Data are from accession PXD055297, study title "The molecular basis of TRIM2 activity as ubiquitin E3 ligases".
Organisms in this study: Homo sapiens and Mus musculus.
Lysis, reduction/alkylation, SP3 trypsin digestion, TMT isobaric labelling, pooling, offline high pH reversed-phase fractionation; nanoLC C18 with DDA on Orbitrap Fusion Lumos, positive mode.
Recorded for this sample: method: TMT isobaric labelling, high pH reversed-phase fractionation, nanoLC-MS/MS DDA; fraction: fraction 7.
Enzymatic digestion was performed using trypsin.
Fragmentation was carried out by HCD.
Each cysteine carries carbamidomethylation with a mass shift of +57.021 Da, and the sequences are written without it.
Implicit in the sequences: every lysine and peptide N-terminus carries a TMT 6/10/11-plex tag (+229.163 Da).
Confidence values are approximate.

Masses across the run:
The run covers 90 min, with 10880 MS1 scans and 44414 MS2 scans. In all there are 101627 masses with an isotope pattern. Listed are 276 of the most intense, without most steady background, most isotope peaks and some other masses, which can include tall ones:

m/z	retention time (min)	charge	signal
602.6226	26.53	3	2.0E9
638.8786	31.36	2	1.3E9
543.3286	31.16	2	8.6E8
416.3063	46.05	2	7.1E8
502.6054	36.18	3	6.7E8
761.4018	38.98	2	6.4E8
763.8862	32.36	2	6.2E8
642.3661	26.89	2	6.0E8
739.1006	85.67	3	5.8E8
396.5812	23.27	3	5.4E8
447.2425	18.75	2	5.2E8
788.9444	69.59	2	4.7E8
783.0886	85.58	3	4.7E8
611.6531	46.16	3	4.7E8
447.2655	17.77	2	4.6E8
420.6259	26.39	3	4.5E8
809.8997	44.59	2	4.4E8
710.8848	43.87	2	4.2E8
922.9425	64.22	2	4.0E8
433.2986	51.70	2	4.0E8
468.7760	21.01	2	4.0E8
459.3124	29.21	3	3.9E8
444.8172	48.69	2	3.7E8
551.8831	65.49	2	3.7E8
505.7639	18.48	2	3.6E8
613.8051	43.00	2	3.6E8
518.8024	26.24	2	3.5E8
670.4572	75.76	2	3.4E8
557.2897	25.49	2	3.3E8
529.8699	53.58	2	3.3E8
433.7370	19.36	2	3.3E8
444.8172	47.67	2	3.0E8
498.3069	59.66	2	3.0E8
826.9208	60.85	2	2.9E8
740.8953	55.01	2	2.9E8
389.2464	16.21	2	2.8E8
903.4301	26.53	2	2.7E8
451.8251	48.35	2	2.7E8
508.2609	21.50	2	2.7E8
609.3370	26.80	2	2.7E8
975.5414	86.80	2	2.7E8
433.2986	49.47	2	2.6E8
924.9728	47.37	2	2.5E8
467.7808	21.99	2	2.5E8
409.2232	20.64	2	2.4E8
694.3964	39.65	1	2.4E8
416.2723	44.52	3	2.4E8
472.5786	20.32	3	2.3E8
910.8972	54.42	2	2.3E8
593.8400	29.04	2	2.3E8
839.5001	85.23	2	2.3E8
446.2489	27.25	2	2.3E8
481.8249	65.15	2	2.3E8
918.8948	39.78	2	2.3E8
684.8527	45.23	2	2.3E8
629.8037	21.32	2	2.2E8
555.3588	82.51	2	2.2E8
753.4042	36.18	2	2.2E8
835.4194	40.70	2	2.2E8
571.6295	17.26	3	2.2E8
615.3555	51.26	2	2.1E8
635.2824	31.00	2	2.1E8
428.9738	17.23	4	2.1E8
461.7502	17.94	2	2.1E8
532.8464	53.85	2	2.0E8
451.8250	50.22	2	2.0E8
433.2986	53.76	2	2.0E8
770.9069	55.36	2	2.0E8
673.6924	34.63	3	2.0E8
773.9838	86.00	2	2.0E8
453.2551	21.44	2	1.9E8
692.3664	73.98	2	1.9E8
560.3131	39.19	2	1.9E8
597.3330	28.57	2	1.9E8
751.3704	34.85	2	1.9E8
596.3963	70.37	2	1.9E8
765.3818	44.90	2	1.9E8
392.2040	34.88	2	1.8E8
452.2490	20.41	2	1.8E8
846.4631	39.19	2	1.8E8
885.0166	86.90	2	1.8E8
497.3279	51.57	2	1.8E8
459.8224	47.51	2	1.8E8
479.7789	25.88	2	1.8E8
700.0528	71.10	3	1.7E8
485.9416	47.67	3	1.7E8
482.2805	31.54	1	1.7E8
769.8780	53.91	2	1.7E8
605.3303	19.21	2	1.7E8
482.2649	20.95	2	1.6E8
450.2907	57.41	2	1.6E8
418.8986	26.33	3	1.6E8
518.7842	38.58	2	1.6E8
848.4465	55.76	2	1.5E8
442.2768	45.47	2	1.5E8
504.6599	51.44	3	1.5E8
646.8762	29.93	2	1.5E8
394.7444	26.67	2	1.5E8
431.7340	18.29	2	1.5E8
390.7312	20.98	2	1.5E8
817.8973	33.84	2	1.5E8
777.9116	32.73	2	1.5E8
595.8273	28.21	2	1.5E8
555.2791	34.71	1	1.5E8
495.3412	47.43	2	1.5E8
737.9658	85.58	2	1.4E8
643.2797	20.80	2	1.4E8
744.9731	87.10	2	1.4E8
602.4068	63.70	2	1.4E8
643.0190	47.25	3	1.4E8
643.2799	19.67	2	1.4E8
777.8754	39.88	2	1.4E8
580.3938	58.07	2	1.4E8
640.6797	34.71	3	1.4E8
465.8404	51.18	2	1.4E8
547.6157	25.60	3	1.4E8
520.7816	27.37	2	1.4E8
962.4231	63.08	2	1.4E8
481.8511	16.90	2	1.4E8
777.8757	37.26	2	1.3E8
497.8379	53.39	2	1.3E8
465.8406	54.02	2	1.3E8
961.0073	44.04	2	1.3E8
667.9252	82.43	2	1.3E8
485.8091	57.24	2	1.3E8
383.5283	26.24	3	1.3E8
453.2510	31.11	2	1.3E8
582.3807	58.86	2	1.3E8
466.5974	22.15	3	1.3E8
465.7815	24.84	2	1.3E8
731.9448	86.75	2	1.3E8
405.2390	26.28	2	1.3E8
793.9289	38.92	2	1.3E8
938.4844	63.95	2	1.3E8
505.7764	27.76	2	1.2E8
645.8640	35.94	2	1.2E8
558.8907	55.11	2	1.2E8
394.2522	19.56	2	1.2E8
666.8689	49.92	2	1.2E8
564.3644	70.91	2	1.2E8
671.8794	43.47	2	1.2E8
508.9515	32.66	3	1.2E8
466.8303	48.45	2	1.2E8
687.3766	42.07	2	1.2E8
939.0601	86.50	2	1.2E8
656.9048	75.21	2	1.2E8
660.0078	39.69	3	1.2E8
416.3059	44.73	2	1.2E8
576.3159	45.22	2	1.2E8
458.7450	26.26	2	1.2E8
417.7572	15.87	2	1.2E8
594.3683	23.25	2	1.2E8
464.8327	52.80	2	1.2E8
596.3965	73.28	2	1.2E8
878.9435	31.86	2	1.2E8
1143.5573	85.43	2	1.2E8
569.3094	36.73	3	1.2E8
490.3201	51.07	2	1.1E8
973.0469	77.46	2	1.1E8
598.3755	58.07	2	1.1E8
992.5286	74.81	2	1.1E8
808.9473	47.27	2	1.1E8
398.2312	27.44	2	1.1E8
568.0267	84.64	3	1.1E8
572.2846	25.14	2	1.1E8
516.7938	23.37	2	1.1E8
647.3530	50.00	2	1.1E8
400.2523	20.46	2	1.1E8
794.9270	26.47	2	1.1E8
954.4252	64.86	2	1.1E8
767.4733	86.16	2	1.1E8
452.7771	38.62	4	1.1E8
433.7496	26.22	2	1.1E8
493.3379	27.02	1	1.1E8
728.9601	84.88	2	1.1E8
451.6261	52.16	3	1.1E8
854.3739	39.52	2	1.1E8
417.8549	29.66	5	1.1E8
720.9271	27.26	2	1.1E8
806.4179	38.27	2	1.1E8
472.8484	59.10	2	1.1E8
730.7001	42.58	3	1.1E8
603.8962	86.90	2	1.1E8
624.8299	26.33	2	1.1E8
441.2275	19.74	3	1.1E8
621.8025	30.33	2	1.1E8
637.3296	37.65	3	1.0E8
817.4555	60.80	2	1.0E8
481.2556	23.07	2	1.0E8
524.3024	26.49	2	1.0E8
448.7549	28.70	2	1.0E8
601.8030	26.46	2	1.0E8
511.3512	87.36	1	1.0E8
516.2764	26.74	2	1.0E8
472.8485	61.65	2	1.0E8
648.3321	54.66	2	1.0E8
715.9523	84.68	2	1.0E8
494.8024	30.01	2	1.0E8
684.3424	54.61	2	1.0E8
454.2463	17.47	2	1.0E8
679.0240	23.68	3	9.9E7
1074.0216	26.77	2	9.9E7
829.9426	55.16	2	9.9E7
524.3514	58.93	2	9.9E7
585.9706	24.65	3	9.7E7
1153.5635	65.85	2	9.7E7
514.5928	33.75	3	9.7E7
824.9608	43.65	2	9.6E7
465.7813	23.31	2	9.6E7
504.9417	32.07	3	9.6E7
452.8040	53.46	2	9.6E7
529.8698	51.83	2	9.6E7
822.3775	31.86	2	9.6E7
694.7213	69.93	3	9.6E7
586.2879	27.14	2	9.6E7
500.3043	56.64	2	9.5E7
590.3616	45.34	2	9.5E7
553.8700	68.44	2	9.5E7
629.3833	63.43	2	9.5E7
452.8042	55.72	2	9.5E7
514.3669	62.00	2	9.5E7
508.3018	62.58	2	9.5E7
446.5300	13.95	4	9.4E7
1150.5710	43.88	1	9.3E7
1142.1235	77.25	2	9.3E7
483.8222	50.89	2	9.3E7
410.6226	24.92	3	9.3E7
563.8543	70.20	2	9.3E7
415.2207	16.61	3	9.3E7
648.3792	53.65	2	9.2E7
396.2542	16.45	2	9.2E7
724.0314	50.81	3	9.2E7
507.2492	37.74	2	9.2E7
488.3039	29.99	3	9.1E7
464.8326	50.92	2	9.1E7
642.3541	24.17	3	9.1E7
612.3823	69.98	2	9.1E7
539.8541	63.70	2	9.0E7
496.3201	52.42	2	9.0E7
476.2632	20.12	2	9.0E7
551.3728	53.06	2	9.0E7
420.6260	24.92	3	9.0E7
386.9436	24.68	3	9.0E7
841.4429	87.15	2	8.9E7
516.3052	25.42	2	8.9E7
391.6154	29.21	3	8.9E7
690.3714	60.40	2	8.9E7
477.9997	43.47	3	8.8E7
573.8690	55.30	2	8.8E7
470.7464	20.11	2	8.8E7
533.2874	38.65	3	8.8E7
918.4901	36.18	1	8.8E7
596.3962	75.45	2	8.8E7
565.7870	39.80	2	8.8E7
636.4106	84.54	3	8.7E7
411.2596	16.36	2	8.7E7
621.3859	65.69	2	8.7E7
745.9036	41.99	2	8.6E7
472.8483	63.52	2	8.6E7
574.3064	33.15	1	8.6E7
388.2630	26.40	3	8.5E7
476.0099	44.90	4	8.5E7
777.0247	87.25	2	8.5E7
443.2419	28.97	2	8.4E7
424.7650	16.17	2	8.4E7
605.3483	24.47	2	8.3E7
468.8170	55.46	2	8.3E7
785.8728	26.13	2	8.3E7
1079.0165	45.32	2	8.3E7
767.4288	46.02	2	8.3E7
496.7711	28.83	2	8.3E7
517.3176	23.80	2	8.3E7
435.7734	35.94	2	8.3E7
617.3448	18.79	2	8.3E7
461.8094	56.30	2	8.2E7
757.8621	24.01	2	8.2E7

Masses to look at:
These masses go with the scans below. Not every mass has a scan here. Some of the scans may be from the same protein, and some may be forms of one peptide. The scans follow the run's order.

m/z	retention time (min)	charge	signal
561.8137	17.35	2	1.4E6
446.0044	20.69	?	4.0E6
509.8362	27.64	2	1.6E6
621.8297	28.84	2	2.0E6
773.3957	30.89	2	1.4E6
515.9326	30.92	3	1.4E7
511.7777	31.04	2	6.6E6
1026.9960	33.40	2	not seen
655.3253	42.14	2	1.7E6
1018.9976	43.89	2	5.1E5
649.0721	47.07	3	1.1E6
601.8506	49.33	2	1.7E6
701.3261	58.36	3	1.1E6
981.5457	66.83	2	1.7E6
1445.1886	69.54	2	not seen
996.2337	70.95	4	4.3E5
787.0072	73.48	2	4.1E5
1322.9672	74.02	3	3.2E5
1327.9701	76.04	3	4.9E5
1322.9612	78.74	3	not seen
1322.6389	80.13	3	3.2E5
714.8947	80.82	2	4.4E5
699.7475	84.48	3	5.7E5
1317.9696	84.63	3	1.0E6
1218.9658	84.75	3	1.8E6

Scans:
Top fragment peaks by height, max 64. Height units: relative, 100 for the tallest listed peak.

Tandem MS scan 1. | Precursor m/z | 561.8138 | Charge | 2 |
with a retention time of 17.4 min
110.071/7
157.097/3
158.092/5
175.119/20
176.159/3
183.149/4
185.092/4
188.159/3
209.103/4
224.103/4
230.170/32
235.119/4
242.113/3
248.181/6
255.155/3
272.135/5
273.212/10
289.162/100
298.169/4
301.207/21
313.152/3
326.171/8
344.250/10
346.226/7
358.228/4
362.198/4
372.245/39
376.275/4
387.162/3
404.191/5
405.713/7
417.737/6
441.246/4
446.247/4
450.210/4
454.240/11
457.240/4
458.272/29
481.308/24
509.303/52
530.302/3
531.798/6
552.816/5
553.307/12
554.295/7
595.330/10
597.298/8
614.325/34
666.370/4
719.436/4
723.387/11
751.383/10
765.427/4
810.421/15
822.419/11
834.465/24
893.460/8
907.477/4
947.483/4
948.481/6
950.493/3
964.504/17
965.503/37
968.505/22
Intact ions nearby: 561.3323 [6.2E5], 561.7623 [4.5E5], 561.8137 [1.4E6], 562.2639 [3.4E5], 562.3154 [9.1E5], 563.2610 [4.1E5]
Peptide candidates: {"AAHPLDGGR": "99%"}
From: Transmembrane protein 132A (Tmem132a, Q922P8)
Annotated peaks:
ion	m/z
y(3)	289.162
b(3)	509.303
b(2)	372.245
y(6)	614.325
intact tag	230.170
b(6)	834.465
a(3)	481.308
b(1)	301.207
y(1)	175.119
y(8)	822.419
a(1)	273.212
y(7)	751.383
a(2)	344.250
y(6)-NH3	597.298
int(PLD)	326.171
imm(H)	110.071
b(6)++	417.737
y(1)-NH3	158.092
y(4)	404.191
y(3)-NH3	272.135
int(AH)	209.103
int(HP)	235.119
b(7)++	446.247
b(5)	719.436
y(4)-NH3	387.162

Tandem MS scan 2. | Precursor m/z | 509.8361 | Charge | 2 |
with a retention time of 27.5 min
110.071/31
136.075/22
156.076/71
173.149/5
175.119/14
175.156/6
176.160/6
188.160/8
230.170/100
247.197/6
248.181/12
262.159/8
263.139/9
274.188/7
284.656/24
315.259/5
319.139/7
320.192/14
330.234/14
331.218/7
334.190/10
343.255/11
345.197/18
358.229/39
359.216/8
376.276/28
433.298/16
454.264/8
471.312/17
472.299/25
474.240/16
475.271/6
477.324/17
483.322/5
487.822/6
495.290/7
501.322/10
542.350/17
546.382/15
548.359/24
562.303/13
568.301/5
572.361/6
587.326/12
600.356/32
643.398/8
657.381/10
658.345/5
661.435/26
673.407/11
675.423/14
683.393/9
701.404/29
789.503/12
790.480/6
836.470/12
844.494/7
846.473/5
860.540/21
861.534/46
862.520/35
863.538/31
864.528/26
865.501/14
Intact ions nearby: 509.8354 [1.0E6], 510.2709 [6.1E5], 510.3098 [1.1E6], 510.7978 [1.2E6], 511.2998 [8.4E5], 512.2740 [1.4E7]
Peptide candidates: no confident match

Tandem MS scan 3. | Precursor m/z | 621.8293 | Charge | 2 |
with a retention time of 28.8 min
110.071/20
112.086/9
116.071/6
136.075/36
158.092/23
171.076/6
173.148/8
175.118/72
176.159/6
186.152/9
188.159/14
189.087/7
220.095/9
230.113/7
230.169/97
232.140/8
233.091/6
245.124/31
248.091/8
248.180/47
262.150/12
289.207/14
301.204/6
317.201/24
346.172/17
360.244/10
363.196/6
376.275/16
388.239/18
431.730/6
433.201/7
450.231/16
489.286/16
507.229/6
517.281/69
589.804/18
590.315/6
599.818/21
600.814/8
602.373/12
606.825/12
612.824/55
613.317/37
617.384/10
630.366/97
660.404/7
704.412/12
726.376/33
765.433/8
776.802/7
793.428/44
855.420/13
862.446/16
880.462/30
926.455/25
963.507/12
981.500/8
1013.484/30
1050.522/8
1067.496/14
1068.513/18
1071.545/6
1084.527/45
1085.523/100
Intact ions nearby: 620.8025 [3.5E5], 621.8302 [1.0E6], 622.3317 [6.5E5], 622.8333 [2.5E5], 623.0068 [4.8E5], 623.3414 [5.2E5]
Peptide candidates: {"SAELYSTSR": "99%"}
From: Centrosomal protein of 170 kDa protein B (Cep170b, Q80U49)
Annotated peaks:
ion	m/z
b(4)	630.366
intact tag	230.169
y(1)	175.118
b(3)	517.281
prec-H2O++	612.824
b(5)	793.428
prec-NH3++	613.317
imm(Y)	136.075
y(6)	726.376
y(2)-NH3	245.124
b(6)	880.462
y(8)	926.455
b(1)	317.201
y(1)-NH3	158.092
b(2)	388.239
y(3)-NH3	346.172
a(3)	489.286
b(6)-H2O	862.446
y(4)	450.231
a(1)	289.207
y(7)	855.420
b(7)-H2O	963.507
a(4)	602.373
y(2)	262.150
a(2)	360.244
imm(R-NH3)	112.086
a(5)	765.433
b(7)	981.500
b(8)-H2O	1050.522
y(4)-NH3	433.201
int(ST)	189.087
y(3)	363.196
int(ST-H2O)	171.076

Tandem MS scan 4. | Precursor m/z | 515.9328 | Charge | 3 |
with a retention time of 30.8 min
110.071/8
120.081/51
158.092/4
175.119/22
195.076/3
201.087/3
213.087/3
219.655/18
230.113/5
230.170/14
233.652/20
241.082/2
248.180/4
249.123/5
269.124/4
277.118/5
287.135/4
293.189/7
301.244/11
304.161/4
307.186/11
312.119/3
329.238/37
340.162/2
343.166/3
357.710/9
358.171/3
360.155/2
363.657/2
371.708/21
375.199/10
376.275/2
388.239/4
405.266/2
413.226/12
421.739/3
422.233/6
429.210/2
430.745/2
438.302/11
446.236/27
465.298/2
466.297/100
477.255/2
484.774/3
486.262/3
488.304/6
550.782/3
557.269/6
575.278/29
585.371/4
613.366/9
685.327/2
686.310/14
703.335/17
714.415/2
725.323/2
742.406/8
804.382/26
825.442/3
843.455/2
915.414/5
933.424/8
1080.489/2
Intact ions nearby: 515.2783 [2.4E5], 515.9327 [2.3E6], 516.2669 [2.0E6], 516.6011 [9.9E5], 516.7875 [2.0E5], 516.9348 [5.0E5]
Peptide candidates: {"VHFETQEAAER": "99%"}
From: Polyadenylate-binding protein 1 (Pabpc1, P29341)
Annotated peaks:
ion	m/z
b(2)	466.297
imm(F)	120.081
b(1)	329.238
y(5)	575.278
y(4)	446.236
y(7)	804.382
y(1)	175.119
b(4)++	371.708
b(2)++	233.652
y(6)	703.335
y(6)-NH3	686.310
intact tag	230.170
b(5)-H2O++	413.226
b(3)++	307.186
a(2)	438.302
a(1)	301.244
y(3)	375.199
b(3)	613.366
b(4)	742.406
imm(H)	110.071
y(8)	933.424
y(5)-H2O	557.269
b(5)++	422.233
y(8)-H2O	915.414
int(FE-CO)	249.123
int(FE)	277.118
int(TQ)	230.113
a(3)	585.371
y(2)	304.161
y(1)-NH3	158.092
y(2)-NH3	287.135
int(EA)	201.087
y(6)-H2O++	343.166
y(3)-NH3	358.171
b(5)-H2O	825.442
b(6)++	486.262
b(7)++	550.782
b(6)-H2O++	477.255
y(4)-NH3	429.210
y(6)-H2O	685.327
b(5)	843.455
a(4)	714.415
y(9)	1080.489

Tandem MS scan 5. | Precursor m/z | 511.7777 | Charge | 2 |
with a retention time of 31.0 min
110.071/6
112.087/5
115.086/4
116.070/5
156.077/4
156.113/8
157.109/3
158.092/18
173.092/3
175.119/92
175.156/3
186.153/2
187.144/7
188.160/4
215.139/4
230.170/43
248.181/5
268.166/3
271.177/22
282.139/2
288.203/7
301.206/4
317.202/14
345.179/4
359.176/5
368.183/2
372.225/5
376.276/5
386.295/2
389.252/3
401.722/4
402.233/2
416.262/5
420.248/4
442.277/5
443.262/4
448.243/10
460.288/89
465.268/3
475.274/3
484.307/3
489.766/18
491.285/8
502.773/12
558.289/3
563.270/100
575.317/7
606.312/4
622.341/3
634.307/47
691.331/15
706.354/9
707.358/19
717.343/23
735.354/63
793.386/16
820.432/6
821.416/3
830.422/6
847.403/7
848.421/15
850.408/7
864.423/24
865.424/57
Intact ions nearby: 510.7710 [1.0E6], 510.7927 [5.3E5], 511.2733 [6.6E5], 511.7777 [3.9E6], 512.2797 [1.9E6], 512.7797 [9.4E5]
Peptide candidates: {"SMDATLR": "99%"}
From: Charged multivesicular body protein 1B2 (Chmp1b2, Q9CQD4)
Annotated peaks:
ion	m/z
b(3)	563.270
y(1)	175.119
y(4)	460.288
b(5)	735.354
b(4)	634.307
intact tag	230.170
b(5)-H2O	717.343
y(2)-NH3	271.177
a(5)	707.358
y(1)-NH3	158.092
b(1)	317.202
prec-H2O++	502.773
b(2)	448.243
y(6)	706.354
y(2)	288.203
y(5)	575.317
int(TL-CO)	187.144
b(6)-H2O	830.422
y(4)-H2O	442.277
y(3)-NH3	372.225
imm(R-NH3)	112.087
a(2)	420.248
int(TL)	215.139
y(4)-NH3	443.262
a(4)	606.312
y(3)	389.252
y(5)-NH3	558.289
int(AT)	173.092
y(1)-H2O	157.109

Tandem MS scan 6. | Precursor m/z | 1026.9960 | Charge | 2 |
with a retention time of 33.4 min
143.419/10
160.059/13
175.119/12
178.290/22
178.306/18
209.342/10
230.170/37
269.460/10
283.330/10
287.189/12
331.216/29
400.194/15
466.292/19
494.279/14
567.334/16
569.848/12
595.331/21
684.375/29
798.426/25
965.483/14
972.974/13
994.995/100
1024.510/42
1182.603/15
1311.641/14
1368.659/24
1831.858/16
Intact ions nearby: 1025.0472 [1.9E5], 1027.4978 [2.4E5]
Peptide candidates: {"TYTM(+15.99)EGTPENPGINQR": "99%"}
From: Kinesin-like protein KIFC3 (Kifc3, O35231)
Annotated peaks:
ion	m/z
prec-CH4SO++	994.995
y(9)	1024.510
intact tag	230.170
y(6)	684.375
b(1)	331.216
y(7)	798.426
b(3)	595.331
a(2)	466.292
a(3)	567.334
y(3)-NH3	400.194
y(11)	1182.603
b(2)	494.279
y(12)	1311.641
b(7)-CH4SO	965.483
y(1)	175.119

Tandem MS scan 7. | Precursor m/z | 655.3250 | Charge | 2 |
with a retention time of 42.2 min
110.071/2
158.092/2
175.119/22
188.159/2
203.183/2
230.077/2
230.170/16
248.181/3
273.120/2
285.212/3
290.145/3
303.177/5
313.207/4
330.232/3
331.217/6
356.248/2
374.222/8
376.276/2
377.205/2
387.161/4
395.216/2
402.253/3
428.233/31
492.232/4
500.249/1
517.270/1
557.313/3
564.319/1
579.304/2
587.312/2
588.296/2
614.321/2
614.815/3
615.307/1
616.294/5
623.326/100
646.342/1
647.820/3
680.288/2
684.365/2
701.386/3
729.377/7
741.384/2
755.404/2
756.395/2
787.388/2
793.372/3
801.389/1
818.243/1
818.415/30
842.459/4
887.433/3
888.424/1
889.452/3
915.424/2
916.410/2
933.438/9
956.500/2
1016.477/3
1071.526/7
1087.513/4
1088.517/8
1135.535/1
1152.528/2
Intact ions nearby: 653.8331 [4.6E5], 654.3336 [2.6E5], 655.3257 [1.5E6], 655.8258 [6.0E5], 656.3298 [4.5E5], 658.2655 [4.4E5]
Peptide candidates: {"M(+15.99)N(+0.98)GMLLNDR": "99%"}
From: Polyadenylate-binding protein 1 (Pabpc1, P29341) (or a close relative)
Annotated peaks:
ion	m/z
prec-CH4SO++	623.326
b(2)-CH4SO	428.233
y(7)	818.415
y(1)	175.119
intact tag	230.170
y(8)	933.438
b(8)-CH4SO	1071.526
b(5)-CH4SO	729.377
b(4)-CH4SO	616.294
y(3)-NH3	387.161
b(6)-CH4SO	842.459
b(2)	492.232
b(5)	793.372
y(2)	290.145
y(1)-NH3	158.092
y(2)-NH3	273.120
y(8)-H2O	915.424
y(8)-NH3	916.410
b(4)	680.288
b(7)-CH4SO	956.500
b(1)	377.205
y(7)-NH3	801.389
b(8)	1135.535
y(4)-NH3	500.249
y(4)	517.270

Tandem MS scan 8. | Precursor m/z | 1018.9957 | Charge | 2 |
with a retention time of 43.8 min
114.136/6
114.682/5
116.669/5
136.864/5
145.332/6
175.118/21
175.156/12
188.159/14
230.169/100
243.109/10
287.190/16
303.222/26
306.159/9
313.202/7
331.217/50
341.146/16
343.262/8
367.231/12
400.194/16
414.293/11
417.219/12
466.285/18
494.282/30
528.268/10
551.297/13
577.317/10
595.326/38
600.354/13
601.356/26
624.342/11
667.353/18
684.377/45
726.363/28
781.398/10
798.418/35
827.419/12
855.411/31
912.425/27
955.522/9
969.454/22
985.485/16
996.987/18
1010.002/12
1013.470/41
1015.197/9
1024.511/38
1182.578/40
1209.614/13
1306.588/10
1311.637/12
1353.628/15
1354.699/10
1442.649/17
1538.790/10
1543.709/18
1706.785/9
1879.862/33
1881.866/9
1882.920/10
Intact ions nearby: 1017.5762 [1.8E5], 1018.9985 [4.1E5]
Compared with scan 6, the neutral mass is about 16.00 Da lighter. The peaks in common include scan 6's b(2), b(3), y(1), y(6), y(7), y(9), y(11) and y(12).
Peptide candidates: {"TYTMEGTPENPGINQR": "99%"}
From: Kinesin-like protein KIFC3 (Kifc3, O35231)
Annotated peaks:
ion	m/z
intact tag	230.169
b(1)	331.217
y(6)	684.377
b(7)	1013.470
y(11)	1182.578
b(3)	595.326
y(9)	1024.511
y(7)	798.418
b(5)	855.411
b(2)	494.282
b(4)	726.363
b(6)	912.425
a(1)	303.222
y(1)	175.118
y(14)	1543.709
a(2)	466.285
y(6)-NH3	667.353
y(13)	1442.649
y(3)-NH3	400.194
int(PEN)	341.146
a(7)	985.485
b(10)	1353.628
y(3)	417.219
prec-H2O++	1010.002
a(5)	827.419
y(12)	1311.637
y(7)-NH3	781.398
int(NQ)	243.109
b(3)-H2O	577.317
y(15)	1706.785

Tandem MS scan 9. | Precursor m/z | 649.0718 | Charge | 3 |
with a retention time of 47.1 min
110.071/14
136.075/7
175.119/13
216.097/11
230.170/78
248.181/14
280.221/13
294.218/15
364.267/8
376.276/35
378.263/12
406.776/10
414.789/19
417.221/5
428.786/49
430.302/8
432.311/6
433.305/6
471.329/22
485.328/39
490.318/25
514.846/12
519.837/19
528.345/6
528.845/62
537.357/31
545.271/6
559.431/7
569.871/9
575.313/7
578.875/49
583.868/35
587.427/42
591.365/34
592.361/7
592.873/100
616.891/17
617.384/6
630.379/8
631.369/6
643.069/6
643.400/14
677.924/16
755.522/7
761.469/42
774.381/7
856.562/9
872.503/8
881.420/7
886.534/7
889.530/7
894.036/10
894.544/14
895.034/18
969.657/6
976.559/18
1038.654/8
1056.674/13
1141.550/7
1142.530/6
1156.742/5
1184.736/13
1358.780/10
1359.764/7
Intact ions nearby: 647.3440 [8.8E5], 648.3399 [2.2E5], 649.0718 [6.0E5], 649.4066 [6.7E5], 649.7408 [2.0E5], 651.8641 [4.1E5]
Peptide candidates: {"KPATLSQIGTNK": "99%"}
From: Lysophosphatidic acid receptor 4 (Lpar4, Q8BLG2)
Annotated peaks:
ion	m/z
b(7)++	592.873
intact tag	230.170
b(6)++	528.845
b(4)++	428.786
y(5)	761.469
b(1)	587.427
b(5)++	485.328
b(7)-H2O++	583.868
y(1)	376.276
y(3)	591.365
y(2)	490.318
b(6)-H2O++	519.837
y(7)	976.559
b(9)++	677.924
b(1)++	294.218
prec-NH3+++	643.400
b(7)	1184.736
b(6)	1056.674
b(3)++	378.263
int(SQ)	216.097
y(11)	1358.780
b(4)	856.562
y(6)-NH3	872.503
y(4)-H2O	630.379
y(6)	889.530
a(1)	559.431
b(3)	755.522
prec-H2O+++	643.069
b(5)	969.657
y(10)++	631.369
a(7)	1156.742

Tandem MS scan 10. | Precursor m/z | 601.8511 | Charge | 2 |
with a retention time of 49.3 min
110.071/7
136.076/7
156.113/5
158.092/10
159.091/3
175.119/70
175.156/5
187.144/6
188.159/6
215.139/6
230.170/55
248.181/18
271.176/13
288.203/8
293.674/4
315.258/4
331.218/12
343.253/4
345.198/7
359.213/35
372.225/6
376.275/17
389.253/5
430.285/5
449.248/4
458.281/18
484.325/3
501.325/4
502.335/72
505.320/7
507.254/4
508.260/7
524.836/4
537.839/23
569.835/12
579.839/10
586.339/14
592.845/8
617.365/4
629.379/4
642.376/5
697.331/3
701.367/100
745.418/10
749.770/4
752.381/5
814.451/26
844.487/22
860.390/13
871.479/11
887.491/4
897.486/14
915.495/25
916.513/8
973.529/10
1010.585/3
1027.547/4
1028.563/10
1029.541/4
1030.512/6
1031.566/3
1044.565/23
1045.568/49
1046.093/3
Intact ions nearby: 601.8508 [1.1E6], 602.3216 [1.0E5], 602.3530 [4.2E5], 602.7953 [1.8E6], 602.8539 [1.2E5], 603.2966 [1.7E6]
Peptide candidates: {"EVQDLTLR": "99%"}
From: GrpE protein homolog 2, mitochondrial (Grpel2, O88396)
Annotated peaks:
ion	m/z
b(4)	701.367
y(4)	502.335
y(1)	175.119
intact tag	230.170
b(1)	359.213
b(5)	814.451
b(6)	915.495
y(7)	844.487
b(2)	458.281
b(6)-H2O	897.486
b(3)	586.339
y(2)-NH3	271.176
a(1)	331.218
y(1)-NH3	158.092
y(6)	745.418
prec-H2O++	592.845
y(2)	288.203
y(3)-NH3	372.225
int(LT)	215.139
int(LT-CO)	187.144
y(3)	389.253
a(2)	430.285
y(5)	617.365
y(4)-H2O	484.325

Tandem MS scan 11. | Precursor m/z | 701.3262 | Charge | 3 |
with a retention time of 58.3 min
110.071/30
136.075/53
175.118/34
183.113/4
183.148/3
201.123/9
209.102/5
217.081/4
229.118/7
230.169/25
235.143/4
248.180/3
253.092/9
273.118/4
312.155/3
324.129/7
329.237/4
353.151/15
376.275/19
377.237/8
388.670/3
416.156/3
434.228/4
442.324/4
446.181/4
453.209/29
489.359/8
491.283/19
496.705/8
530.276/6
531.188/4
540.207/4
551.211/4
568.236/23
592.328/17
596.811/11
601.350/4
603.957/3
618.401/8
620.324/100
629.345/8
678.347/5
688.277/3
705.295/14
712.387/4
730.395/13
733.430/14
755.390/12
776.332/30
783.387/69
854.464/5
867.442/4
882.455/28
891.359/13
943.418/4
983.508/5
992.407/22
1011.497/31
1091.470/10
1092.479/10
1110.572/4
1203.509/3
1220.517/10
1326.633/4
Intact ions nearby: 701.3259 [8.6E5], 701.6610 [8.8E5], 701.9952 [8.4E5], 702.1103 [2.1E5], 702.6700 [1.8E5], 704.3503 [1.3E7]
Peptide candidates: {"FNEYVEVTDAHDYDR": "99%"}
From: Phosphatase and actin regulator 4 (Phactr4, Q501J7)
Annotated peaks:
ion	m/z
b(3)	620.324
b(4)	783.387
imm(Y)	136.075
y(1)	175.118
b(6)	1011.497
imm(H)	110.071
y(6)	776.332
y(3)	453.209
b(5)	882.455
intact tag	230.169
y(4)	568.236
y(8)	992.407
b(2)	491.283
a(3)	592.328
y(5)++	353.151
y(5)	705.295
y(7)	891.359
a(4)	755.390
y(10)	1220.517
y(9) iso1	1092.479
y(9)	1091.470
int(VT)	201.123
int(HD)	253.092
b(1)	377.237
y(8)++	496.705
int(DAH)	324.129
int(VE)	229.118
int(AH)	209.102
a(5)	854.464
a(6)	983.508
y(7)++	446.181
int(VT-H2O)	183.113
int(TD)	217.081
b(7)	1110.572
y(4)-NH3	551.211
y(2)-NH3	273.118
b(9)	1326.633
y(6)++	388.670
int(HDY)	416.156

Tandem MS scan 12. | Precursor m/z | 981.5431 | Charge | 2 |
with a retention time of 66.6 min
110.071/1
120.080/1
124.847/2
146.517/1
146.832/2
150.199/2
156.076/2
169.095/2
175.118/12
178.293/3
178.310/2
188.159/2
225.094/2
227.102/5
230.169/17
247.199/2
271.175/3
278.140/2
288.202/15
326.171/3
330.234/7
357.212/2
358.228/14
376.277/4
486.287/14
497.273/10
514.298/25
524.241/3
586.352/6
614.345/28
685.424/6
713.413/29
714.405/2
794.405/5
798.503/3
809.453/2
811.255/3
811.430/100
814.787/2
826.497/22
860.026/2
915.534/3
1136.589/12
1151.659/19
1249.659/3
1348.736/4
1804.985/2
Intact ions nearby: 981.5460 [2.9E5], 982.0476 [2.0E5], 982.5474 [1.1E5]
Peptide candidates: {"QQQVLPLDPAEPEIR": "99%"}
From: Retinoic acid-induced protein 1 (Rai1, Q61818)
Annotated peaks:
ion	m/z
y(7)	811.430
b(4)	713.413
b(3)	614.345
y(4)	514.298
b(5)	826.497
b(8)	1151.659
intact tag	230.169
y(2)	288.202
b(2)	486.287
b(1)	358.228
y(10)	1136.589
y(1)	175.118
y(4)-NH3	497.273
a(1)	330.234
a(3)	586.352
int(EP)	227.102
y(7)-NH3	794.405
y(12)	1348.736
int(PLD)	326.171
y(2)-NH3	271.175
a(5)	798.503
int(PA)	169.095

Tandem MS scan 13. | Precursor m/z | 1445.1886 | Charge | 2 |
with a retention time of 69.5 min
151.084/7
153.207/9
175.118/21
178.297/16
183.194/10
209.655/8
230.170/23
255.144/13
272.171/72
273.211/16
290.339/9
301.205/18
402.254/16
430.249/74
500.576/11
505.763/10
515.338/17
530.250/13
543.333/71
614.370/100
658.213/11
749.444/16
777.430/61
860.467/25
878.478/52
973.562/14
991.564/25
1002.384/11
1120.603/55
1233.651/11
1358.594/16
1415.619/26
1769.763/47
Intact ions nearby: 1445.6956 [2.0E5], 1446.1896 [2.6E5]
Peptide candidates: {"AELAYTLEPAGEGPGGCGLGTEEEPR": "99%"}
From: Transmembrane protein 132A (Tmem132a, Q922P8)
Annotated peaks:
ion	m/z
b(4)	614.370
b(2)	430.249
y(2)	272.171
b(3)	543.333
b(5)	777.430
b(8)	1120.603
b(6)	878.478
y(18)	1769.763
y(14)	1415.619
b(7)	991.564
b(6)-H2O	860.467
intact tag	230.170
y(1)	175.118
b(1)	301.205
a(3)	515.338
y(13)	1358.594
a(1)	273.211
a(2)	402.254
b(7)-H2O	973.562
y(2)-NH3	255.144
y(4)	530.250

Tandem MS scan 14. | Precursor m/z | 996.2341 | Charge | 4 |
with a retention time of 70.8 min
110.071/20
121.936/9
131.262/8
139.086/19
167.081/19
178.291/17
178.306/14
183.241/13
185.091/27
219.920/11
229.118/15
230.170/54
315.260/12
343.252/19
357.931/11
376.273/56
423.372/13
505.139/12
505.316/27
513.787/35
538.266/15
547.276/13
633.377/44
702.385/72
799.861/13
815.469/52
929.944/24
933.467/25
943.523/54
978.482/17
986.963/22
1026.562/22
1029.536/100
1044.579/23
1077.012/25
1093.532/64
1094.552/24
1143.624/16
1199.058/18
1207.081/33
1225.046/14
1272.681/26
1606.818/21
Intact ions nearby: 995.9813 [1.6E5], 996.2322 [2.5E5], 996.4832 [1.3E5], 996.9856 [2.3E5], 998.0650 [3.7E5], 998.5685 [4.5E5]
Peptide candidates: {"LTEELQTVENGYHDNPTLEVM(+15.99)ETPSEM(+15.99)QEK": "99%"}
From: Podocalyxin (Podxl, Q9R0M4)
Annotated peaks:
ion	m/z
y(7)-CH4SO	1029.536
b(4)	702.385
y(7)	1093.532
y(1)	376.273
intact tag	230.170
b(6)	943.523
b(5)	815.469
y(3)	633.377
b(19)++	1207.081
int(PS)	185.091
y(2)	505.316
b(9)	1272.681
b(17)-H2O++	1077.012
b(14)++	929.944
b(7)	1044.579
b(15)++	986.963
b(7)-H2O	1026.562
b(12)	1606.818
imm(H)	110.071
b(1)	343.252
int(PS-H2O)	167.081
y(6)-H2O	978.482
b(8)	1143.624
int(VE)	229.118
y(7)-H2O++	538.266
y(7)++	547.276
a(1)	315.260

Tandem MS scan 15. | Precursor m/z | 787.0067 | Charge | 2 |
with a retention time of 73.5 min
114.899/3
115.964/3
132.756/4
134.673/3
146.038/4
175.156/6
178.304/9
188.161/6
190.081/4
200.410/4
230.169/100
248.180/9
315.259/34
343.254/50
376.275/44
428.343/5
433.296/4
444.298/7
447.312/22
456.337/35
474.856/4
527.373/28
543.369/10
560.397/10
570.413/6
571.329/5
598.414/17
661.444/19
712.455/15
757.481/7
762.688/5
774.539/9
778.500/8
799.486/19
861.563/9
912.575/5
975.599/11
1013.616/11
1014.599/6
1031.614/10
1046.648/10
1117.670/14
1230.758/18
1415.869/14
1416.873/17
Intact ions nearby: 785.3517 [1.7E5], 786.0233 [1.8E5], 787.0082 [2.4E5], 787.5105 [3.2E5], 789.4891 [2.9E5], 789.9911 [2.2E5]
Peptide candidates: {"IIAANSITLAK": "99%"}
From: Inositol monophosphatase 1 (Impa1, O55023)
Annotated peaks:
ion	m/z
intact tag	230.169
b(1)	343.254
y(1)	376.275
b(2)	456.337
a(1)	315.259
b(3)	527.373
y(2)	447.312
y(4)	661.444
b(6)	799.486
y(10)	1230.758
b(4)	598.414
b(5)	712.455
y(9)	1117.670
b(8)	1013.616
y(7)	975.599
y(3)	560.397
y(8)	1046.648
y(3)-NH3	543.369
y(5)	774.539
y(6)	861.563
prec-NH3++	778.500
a(4)	570.413
b(7)	912.575
a(2)	428.343

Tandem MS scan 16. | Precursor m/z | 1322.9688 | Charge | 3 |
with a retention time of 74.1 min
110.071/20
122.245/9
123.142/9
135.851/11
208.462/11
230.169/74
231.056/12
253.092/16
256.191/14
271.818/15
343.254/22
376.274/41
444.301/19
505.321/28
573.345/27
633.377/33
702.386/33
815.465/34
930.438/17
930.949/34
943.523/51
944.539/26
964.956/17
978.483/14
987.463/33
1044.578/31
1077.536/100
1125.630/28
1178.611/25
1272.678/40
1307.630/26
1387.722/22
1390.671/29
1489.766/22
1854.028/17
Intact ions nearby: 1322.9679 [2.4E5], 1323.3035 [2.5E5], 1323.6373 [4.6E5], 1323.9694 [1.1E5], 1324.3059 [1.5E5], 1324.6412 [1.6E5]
Compared with scan 14, the neutral mass is about 15.02 Da lighter. Recurring here: scan 14's b(4), b(5), b(6), b(7), b(9), y(1), y(2) and y(3).
Peptide candidates: {"LTEELQTVEN(+0.98)GYHDNPTLEVM(+15.99)ETPSEMQEK": "80%", "LTEELQTVEN(+0.98)GYHDNP(+15.99)TLEVMETPSEMQEK": "10%"}
From: Podocalyxin (Podxl, Q9R0M4)
Annotated peaks, assuming the first:
ion	m/z
y(7)	1077.536
intact tag	230.169
b(6)	943.523
y(1)	376.274
b(9)	1272.678
b(5)	815.465
b(15)++	987.463
y(3)	633.377
b(4)	702.386
b(7)	1044.578
y(10)-CH4SO	1390.671
b(8)-H2O	1125.630
y(2)	505.321
b(3)	573.345
y(9)	1307.630
y(8)	1178.611
b(10)	1387.722
b(1)	343.254
imm(H)	110.071
b(2)	444.301
b(14)++	930.438
int(HD)	253.092

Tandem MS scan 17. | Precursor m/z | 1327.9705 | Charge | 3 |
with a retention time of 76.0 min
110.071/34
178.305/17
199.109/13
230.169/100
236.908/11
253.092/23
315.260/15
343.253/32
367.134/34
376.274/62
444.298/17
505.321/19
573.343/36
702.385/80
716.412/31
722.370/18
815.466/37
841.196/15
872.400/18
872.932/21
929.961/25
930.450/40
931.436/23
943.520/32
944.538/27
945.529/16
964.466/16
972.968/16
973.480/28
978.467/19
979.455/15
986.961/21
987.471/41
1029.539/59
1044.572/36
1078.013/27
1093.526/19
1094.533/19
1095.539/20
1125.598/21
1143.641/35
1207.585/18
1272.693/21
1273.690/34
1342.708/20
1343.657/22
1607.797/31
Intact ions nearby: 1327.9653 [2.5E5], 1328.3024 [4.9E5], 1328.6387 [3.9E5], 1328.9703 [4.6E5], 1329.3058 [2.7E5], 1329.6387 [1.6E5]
Same neutral mass as scan 14, at another charge, but 5 min later. The peaks in common include scan 14's b(7), b(8), b(9), b(14)++, b(15)++, y(1), y(2) and y(7).
Peptide candidates: {"LTEELQTVENGYHDNPTLEVM(+15.99)ETPSEM(+15.99)QEK": "90%"}
From: Podocalyxin (Podxl, Q9R0M4)
Annotated peaks:
ion	m/z
intact tag	230.169
b(4)	702.385
y(1)	376.274
y(7)-CH4SO	1029.539
b(15)++ iso1	987.471
b(5)	815.466
b(3)	573.343
b(7)	1044.572
b(8)	1143.641
int(HDN)	367.134
imm(H)	110.071
b(1)	343.253
b(6)	943.520
y(4)-CH4SO	716.412
b(14)++	929.961
int(HD)	253.092
b(15)++	986.961
b(9)	1272.693
y(7) iso2	1095.539
y(7) iso1	1094.533
y(7)	1093.526
y(2)	505.321
y(6)-H2O	978.467
b(2)	444.298
a(1)	315.260
y(6)-NH3	979.455
int(PT)	199.109

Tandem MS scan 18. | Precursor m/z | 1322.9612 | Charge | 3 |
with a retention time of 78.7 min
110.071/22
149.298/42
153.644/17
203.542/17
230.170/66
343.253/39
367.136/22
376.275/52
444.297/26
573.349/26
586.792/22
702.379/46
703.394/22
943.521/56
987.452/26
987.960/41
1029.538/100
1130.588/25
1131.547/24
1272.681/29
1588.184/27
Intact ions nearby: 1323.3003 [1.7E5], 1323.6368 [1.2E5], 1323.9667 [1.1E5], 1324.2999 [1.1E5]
Against scan 17, the neutral mass is about 15.03 Da lighter. The peaks in common include that scan's b(1), b(2), b(3), b(4), b(6), b(9) and y(1).
Peptide candidates: {"LTEELQTVEN(+0.98)GYHDNPTLEVM(+15.99)ETPSEMQEK": "70%", "LTEELQTVENGYHDN(+0.98)PTLEVM(+15.99)ETPSEMQEK": "20%"}
From: Podocalyxin (Podxl, Q9R0M4)
Annotated peaks, assuming the first:
ion	m/z
intact tag	230.170
b(6)	943.521
y(1)	376.275
b(4)	702.379
b(15)++ iso1	987.960
b(1)	343.253
b(9)	1272.681
b(2)	444.297
b(15)++	987.452
b(3)	573.349
imm(H)	110.071
int(HDN)	367.136

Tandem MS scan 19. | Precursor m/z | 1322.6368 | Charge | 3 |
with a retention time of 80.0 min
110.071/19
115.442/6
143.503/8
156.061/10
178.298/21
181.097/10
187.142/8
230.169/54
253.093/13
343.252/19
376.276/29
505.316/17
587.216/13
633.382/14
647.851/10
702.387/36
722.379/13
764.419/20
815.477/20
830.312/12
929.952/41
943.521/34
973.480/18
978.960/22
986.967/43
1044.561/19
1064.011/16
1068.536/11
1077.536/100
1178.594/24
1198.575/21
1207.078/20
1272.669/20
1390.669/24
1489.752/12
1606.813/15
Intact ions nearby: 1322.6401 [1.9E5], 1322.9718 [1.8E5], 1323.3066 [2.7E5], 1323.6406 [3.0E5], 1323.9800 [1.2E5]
Against scan 17, this peptide measures about 16.00 Da lighter. Recurring here: that scan's b(5), b(6), b(7), b(9), b(14)++, b(15)++, y(1) and y(2). Moved by the same mass: that scan's y(7) to 1077.536.
Peptide candidates: {"LTEELQTVENGYHDNPTLEVM(+15.99)ETPSEMQEK": "99%"}
From: Podocalyxin (Podxl, Q9R0M4)
Annotated peaks:
ion	m/z
y(7)	1077.536
intact tag	230.169
b(15)++	986.967
b(14)++	929.952
b(4)	702.387
b(6)	943.521
y(1)	376.276
y(10)-CH4SO	1390.669
y(8)	1178.594
b(19)-NH3++	1198.575
y(4)	764.419
b(9)	1272.669
b(5)	815.477
b(19)++	1207.078
b(7)	1044.561
b(1)	343.252
imm(H)	110.071
y(2)	505.316
b(12)	1606.813
y(3)	633.382
int(HD)	253.093

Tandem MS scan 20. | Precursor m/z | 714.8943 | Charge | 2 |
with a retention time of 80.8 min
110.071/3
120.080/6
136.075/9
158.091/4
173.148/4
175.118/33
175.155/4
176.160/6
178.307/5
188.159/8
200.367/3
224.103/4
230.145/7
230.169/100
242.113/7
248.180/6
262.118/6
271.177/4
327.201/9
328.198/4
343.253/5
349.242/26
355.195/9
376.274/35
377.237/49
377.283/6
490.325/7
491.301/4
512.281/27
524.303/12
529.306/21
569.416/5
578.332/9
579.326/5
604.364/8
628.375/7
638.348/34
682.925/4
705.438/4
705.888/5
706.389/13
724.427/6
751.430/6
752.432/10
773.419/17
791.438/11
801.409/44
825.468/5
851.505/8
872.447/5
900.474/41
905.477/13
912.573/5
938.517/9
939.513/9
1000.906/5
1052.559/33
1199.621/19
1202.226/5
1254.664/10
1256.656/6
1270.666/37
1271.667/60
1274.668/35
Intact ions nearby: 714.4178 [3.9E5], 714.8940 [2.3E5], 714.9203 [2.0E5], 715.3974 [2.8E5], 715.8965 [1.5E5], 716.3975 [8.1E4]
Peptide candidates: {"FFNYVPSGIR": "99%"}
From: U3 small nucleolar RNA-associated protein 4 homolog (Utp4, Q8R2N2)
Annotated peaks:
ion	m/z
intact tag	230.169
b(1)	377.237
b(4)	801.409
b(5)	900.474
b(3)	638.348
y(9)	1052.559
y(1)	175.118
y(5)-NH3	512.281
a(1)	349.242
y(5)	529.306
y(7)-H2O	773.419
y(8)	905.477
b(2)	524.303
y(7)	791.438
b(9)	1254.664
int(PSGI)	355.195
imm(Y)	136.075
int(PSG)	242.113
y(6)	628.375
imm(F)	120.080
int(FN)	262.118
prec-H2O++	705.888
y(3)-NH3	328.198
int(PSG-H2O)	224.103
y(2)-NH3	271.177
y(1)-NH3	158.091

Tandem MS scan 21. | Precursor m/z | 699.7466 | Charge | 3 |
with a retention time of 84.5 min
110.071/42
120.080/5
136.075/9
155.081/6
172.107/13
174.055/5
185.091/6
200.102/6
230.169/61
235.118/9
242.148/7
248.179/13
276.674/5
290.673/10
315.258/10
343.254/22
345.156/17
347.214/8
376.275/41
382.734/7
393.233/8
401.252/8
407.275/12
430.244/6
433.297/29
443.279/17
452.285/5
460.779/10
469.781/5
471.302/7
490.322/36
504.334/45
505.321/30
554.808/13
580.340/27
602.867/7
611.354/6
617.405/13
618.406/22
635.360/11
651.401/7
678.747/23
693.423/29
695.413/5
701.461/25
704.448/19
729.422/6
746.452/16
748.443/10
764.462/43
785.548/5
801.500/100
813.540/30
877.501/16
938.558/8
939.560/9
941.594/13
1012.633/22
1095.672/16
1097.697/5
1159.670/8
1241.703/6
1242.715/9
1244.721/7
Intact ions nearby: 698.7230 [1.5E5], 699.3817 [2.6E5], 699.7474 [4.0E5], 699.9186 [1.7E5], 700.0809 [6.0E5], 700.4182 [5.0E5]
Peptide candidates: {"LFPLIQAM(+15.99)HPSLAGK": "99%"}
From: Polyadenylate-binding protein 1 (Pabpc1, P29341)
Annotated peaks:
ion	m/z
y(6)	801.500
intact tag	230.169
y(3)	504.334
imm(H)	110.071
y(1)	376.275
b(2)	490.322
b(5)	813.540
y(2)	433.297
b(1)	343.254
b(7)	1012.633
y(5)	704.448
b(8)-CH4SO	1095.672
int(QA-CO)	172.107
b(6)	941.594
y(7)-H2O++	460.779
a(1)	315.258
y(7) iso1	939.560
int(HP)	235.118
y(6)++	401.252
b(8)	1159.670
y(7)	938.558
int(IQ)	242.148
int(PS)	185.091
int(QA)	200.102
y(7)++	469.781
a(5)	785.548
imm(F)	120.080
int(PLIQ)	452.285

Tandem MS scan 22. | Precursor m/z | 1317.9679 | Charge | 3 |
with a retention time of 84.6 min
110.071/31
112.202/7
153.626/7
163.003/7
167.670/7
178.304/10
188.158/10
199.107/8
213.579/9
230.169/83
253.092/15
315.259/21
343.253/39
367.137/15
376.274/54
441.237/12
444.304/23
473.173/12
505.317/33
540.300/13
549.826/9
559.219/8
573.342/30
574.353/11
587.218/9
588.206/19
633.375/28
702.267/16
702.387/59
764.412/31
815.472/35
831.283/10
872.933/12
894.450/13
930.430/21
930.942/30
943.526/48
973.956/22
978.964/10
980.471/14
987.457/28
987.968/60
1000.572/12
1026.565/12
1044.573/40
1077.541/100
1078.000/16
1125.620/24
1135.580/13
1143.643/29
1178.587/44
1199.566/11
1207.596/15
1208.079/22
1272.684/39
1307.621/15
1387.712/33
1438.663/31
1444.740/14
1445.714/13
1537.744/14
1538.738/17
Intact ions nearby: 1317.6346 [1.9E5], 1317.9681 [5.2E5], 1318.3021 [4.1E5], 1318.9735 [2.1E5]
Peptide candidates: {"LTEELQTVEN(+0.98)GYHDNPTLEVMETPSEMQEK picked at isotope +1": "90%"}
From: Podocalyxin (Podxl, Q9R0M4)
Annotated peaks:
ion	m/z
y(7)	1077.541
intact tag	230.169
b(4)	702.387
y(1)	376.274
b(6)	943.526
y(8)	1178.587
b(7)	1044.573
b(9)	1272.684
b(1)	343.253
b(5)	815.472
y(2)	505.317
b(10)	1387.712
imm(H)	110.071
y(4)	764.412
y(10)	1438.663
b(3)	573.342
b(8)	1143.643
y(3)	633.375
b(15)++	987.457
b(8)-H2O	1125.620
b(2)	444.304
a(1)	315.259
y(11) iso1	1538.738
b(17)-NH3++	1078.000
int(HD)	253.092
int(HDN)	367.137
y(9)	1307.621
b(11)	1444.740
y(15)-H2O++	980.471
y(11)	1537.744
int(PTLEV)	540.300
int(N(+0.98)GYH)	473.173
b(7)-H2O	1026.565
b(13)++	872.933
b(15)-NH3++	978.964
int(PT)	199.107

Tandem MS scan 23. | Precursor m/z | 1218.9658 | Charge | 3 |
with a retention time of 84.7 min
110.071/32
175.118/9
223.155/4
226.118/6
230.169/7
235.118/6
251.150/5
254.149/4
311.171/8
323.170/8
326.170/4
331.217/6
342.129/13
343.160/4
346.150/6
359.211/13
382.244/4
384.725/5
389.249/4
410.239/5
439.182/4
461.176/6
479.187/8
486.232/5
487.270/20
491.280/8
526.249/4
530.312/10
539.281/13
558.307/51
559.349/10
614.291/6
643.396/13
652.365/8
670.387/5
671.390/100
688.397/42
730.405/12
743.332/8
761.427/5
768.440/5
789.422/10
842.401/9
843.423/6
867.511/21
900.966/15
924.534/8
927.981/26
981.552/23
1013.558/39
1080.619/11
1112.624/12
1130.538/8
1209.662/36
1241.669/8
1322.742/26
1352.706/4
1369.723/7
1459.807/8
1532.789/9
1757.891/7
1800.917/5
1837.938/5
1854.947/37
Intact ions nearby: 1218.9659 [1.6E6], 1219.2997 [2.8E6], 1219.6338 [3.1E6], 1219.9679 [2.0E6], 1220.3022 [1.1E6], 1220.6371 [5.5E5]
Peptide candidates: {"EQALPVGGVELHPEDPPQYQEVPLDEAVTLR": "99%"}
From: Transmembrane protein 132A (Tmem132a, Q922P8)
Annotated peaks:
ion	m/z
b(4)	671.390
b(3)	558.307
y(6)	688.397
y(9)	1013.558
y(16)	1854.947
b(10)	1209.662
imm(H)	110.071
b(11)	1322.742
y(16)++	927.981
b(8)	981.552
b(6)	867.511
b(2)	487.270
b(15)++	900.966
b(1)	359.211
int(PED)	342.129
int(PVGGVE)	539.281
a(4)	643.396
b(12)++	730.405
y(10)	1112.624
b(9)	1080.619
a(3)	530.312
y(5)	559.349
y(13)	1532.789
y(1)	175.118
int(HPED)	479.187
int(PPQYQE)	743.332
int(PPQ)	323.170
b(7)	924.534
int(PVGG)	311.171
b(12)	1459.807
y(11)	1241.669
intact tag	230.169
y(12)	1369.723
y(15)	1757.891
a(1)	331.217
int(HP)	235.118
int(PPQYQ)	614.291
int(PQ)	226.118
y(6)-H2O	670.387
int(QALP)	410.239
int(LH)	251.150
int(PPQY)	486.232
b(15)	1800.917
y(16)-NH3	1837.938
b(5)	768.440
int(GGVE)	343.160
int(PVG)	254.149
int(PEDP)	439.182
int(EVP)	326.170
y(3)	389.249
y(12)-NH3	1352.706
int(LH-CO)	223.155
int(PLDEA)	526.249

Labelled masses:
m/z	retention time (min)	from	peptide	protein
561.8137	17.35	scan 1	AAHPLDGGR	Tmem132a
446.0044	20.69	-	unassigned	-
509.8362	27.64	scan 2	unassigned	-
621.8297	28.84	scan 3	SAELYSTSR	Cep170b
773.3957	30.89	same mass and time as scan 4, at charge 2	VHFETQEAAER	Pabpc1
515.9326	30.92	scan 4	VHFETQEAAER	Pabpc1
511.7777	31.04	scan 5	SMDATLR	Chmp1b2
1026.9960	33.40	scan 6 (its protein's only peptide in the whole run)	TYTM(+15.99)EGTPENPGINQR	Kifc3 (rests on one peptide)
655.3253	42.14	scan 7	M(+15.99)N(+0.98)GMLLNDR	Pabpc1 (or a close relative)
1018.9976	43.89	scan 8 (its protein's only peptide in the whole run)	TYTMEGTPENPGINQR	Kifc3 (rests on one peptide)
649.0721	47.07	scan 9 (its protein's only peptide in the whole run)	KPATLSQIGTNK	Lpar4 (rests on one peptide)
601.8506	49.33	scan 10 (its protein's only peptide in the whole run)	EVQDLTLR	Grpel2 (rests on one peptide)
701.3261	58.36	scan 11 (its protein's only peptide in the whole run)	FNEYVEVTDAHDYDR	Phactr4 (rests on one peptide)
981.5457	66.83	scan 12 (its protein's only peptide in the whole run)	QQQVLPLDPAEPEIR	Rai1 (rests on one peptide)
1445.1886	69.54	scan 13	AELAYTLEPAGEGPGGCGLGTEEEPR	Tmem132a
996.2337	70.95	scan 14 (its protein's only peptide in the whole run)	LTEELQTVENGYHDNPTLEVM(+15.99)ETPSEM(+15.99)QEK	Podxl (rests on one peptide)
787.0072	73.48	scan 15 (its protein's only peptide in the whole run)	IIAANSITLAK	Impa1 (rests on one peptide)
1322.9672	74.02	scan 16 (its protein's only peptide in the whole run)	LTEELQTVEN(+0.98)GYHDNPTLEVM(+15.99)ETPSEMQEK (site uncertain)	Podxl (rests on one peptide)
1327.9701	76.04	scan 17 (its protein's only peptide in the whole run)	LTEELQTVENGYHDNPTLEVM(+15.99)ETPSEM(+15.99)QEK	Podxl (rests on one peptide)
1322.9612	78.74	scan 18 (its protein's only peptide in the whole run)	LTEELQTVEN(+0.98)GYHDNPTLEVM(+15.99)ETPSEMQEK (uncertain)	Podxl (rests on one peptide)
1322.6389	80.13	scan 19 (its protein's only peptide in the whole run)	LTEELQTVENGYHDNPTLEVM(+15.99)ETPSEMQEK	Podxl (rests on one peptide)
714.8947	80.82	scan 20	FFNYVPSGIR	Utp4
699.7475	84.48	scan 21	LFPLIQAM(+15.99)HPSLAGK	Pabpc1
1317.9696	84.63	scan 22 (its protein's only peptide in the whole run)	LTEELQTVEN(+0.98)GYHDNPTLEVMETPSEMQEK picked at isotope +1	Podxl (rests on one peptide)
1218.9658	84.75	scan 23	EQALPVGGVELHPEDPPQYQEVPLDEAVTLR	Tmem132a

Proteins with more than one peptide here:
- Scans 1, 13 and 23: 3 peptides of Transmembrane protein 132A (Tmem132a, Q922P8). These scans cover residues 199-255 and 550-558 of its 1018 residues.
- Scans 4, 7 and 21: 3 peptides of Polyadenylate-binding protein 1 (Pabpc1, P29341). These scans cover residues 143-153, 158-166 and 566-580 of its 636 residues. 1 of the peptides could also come from a close relative.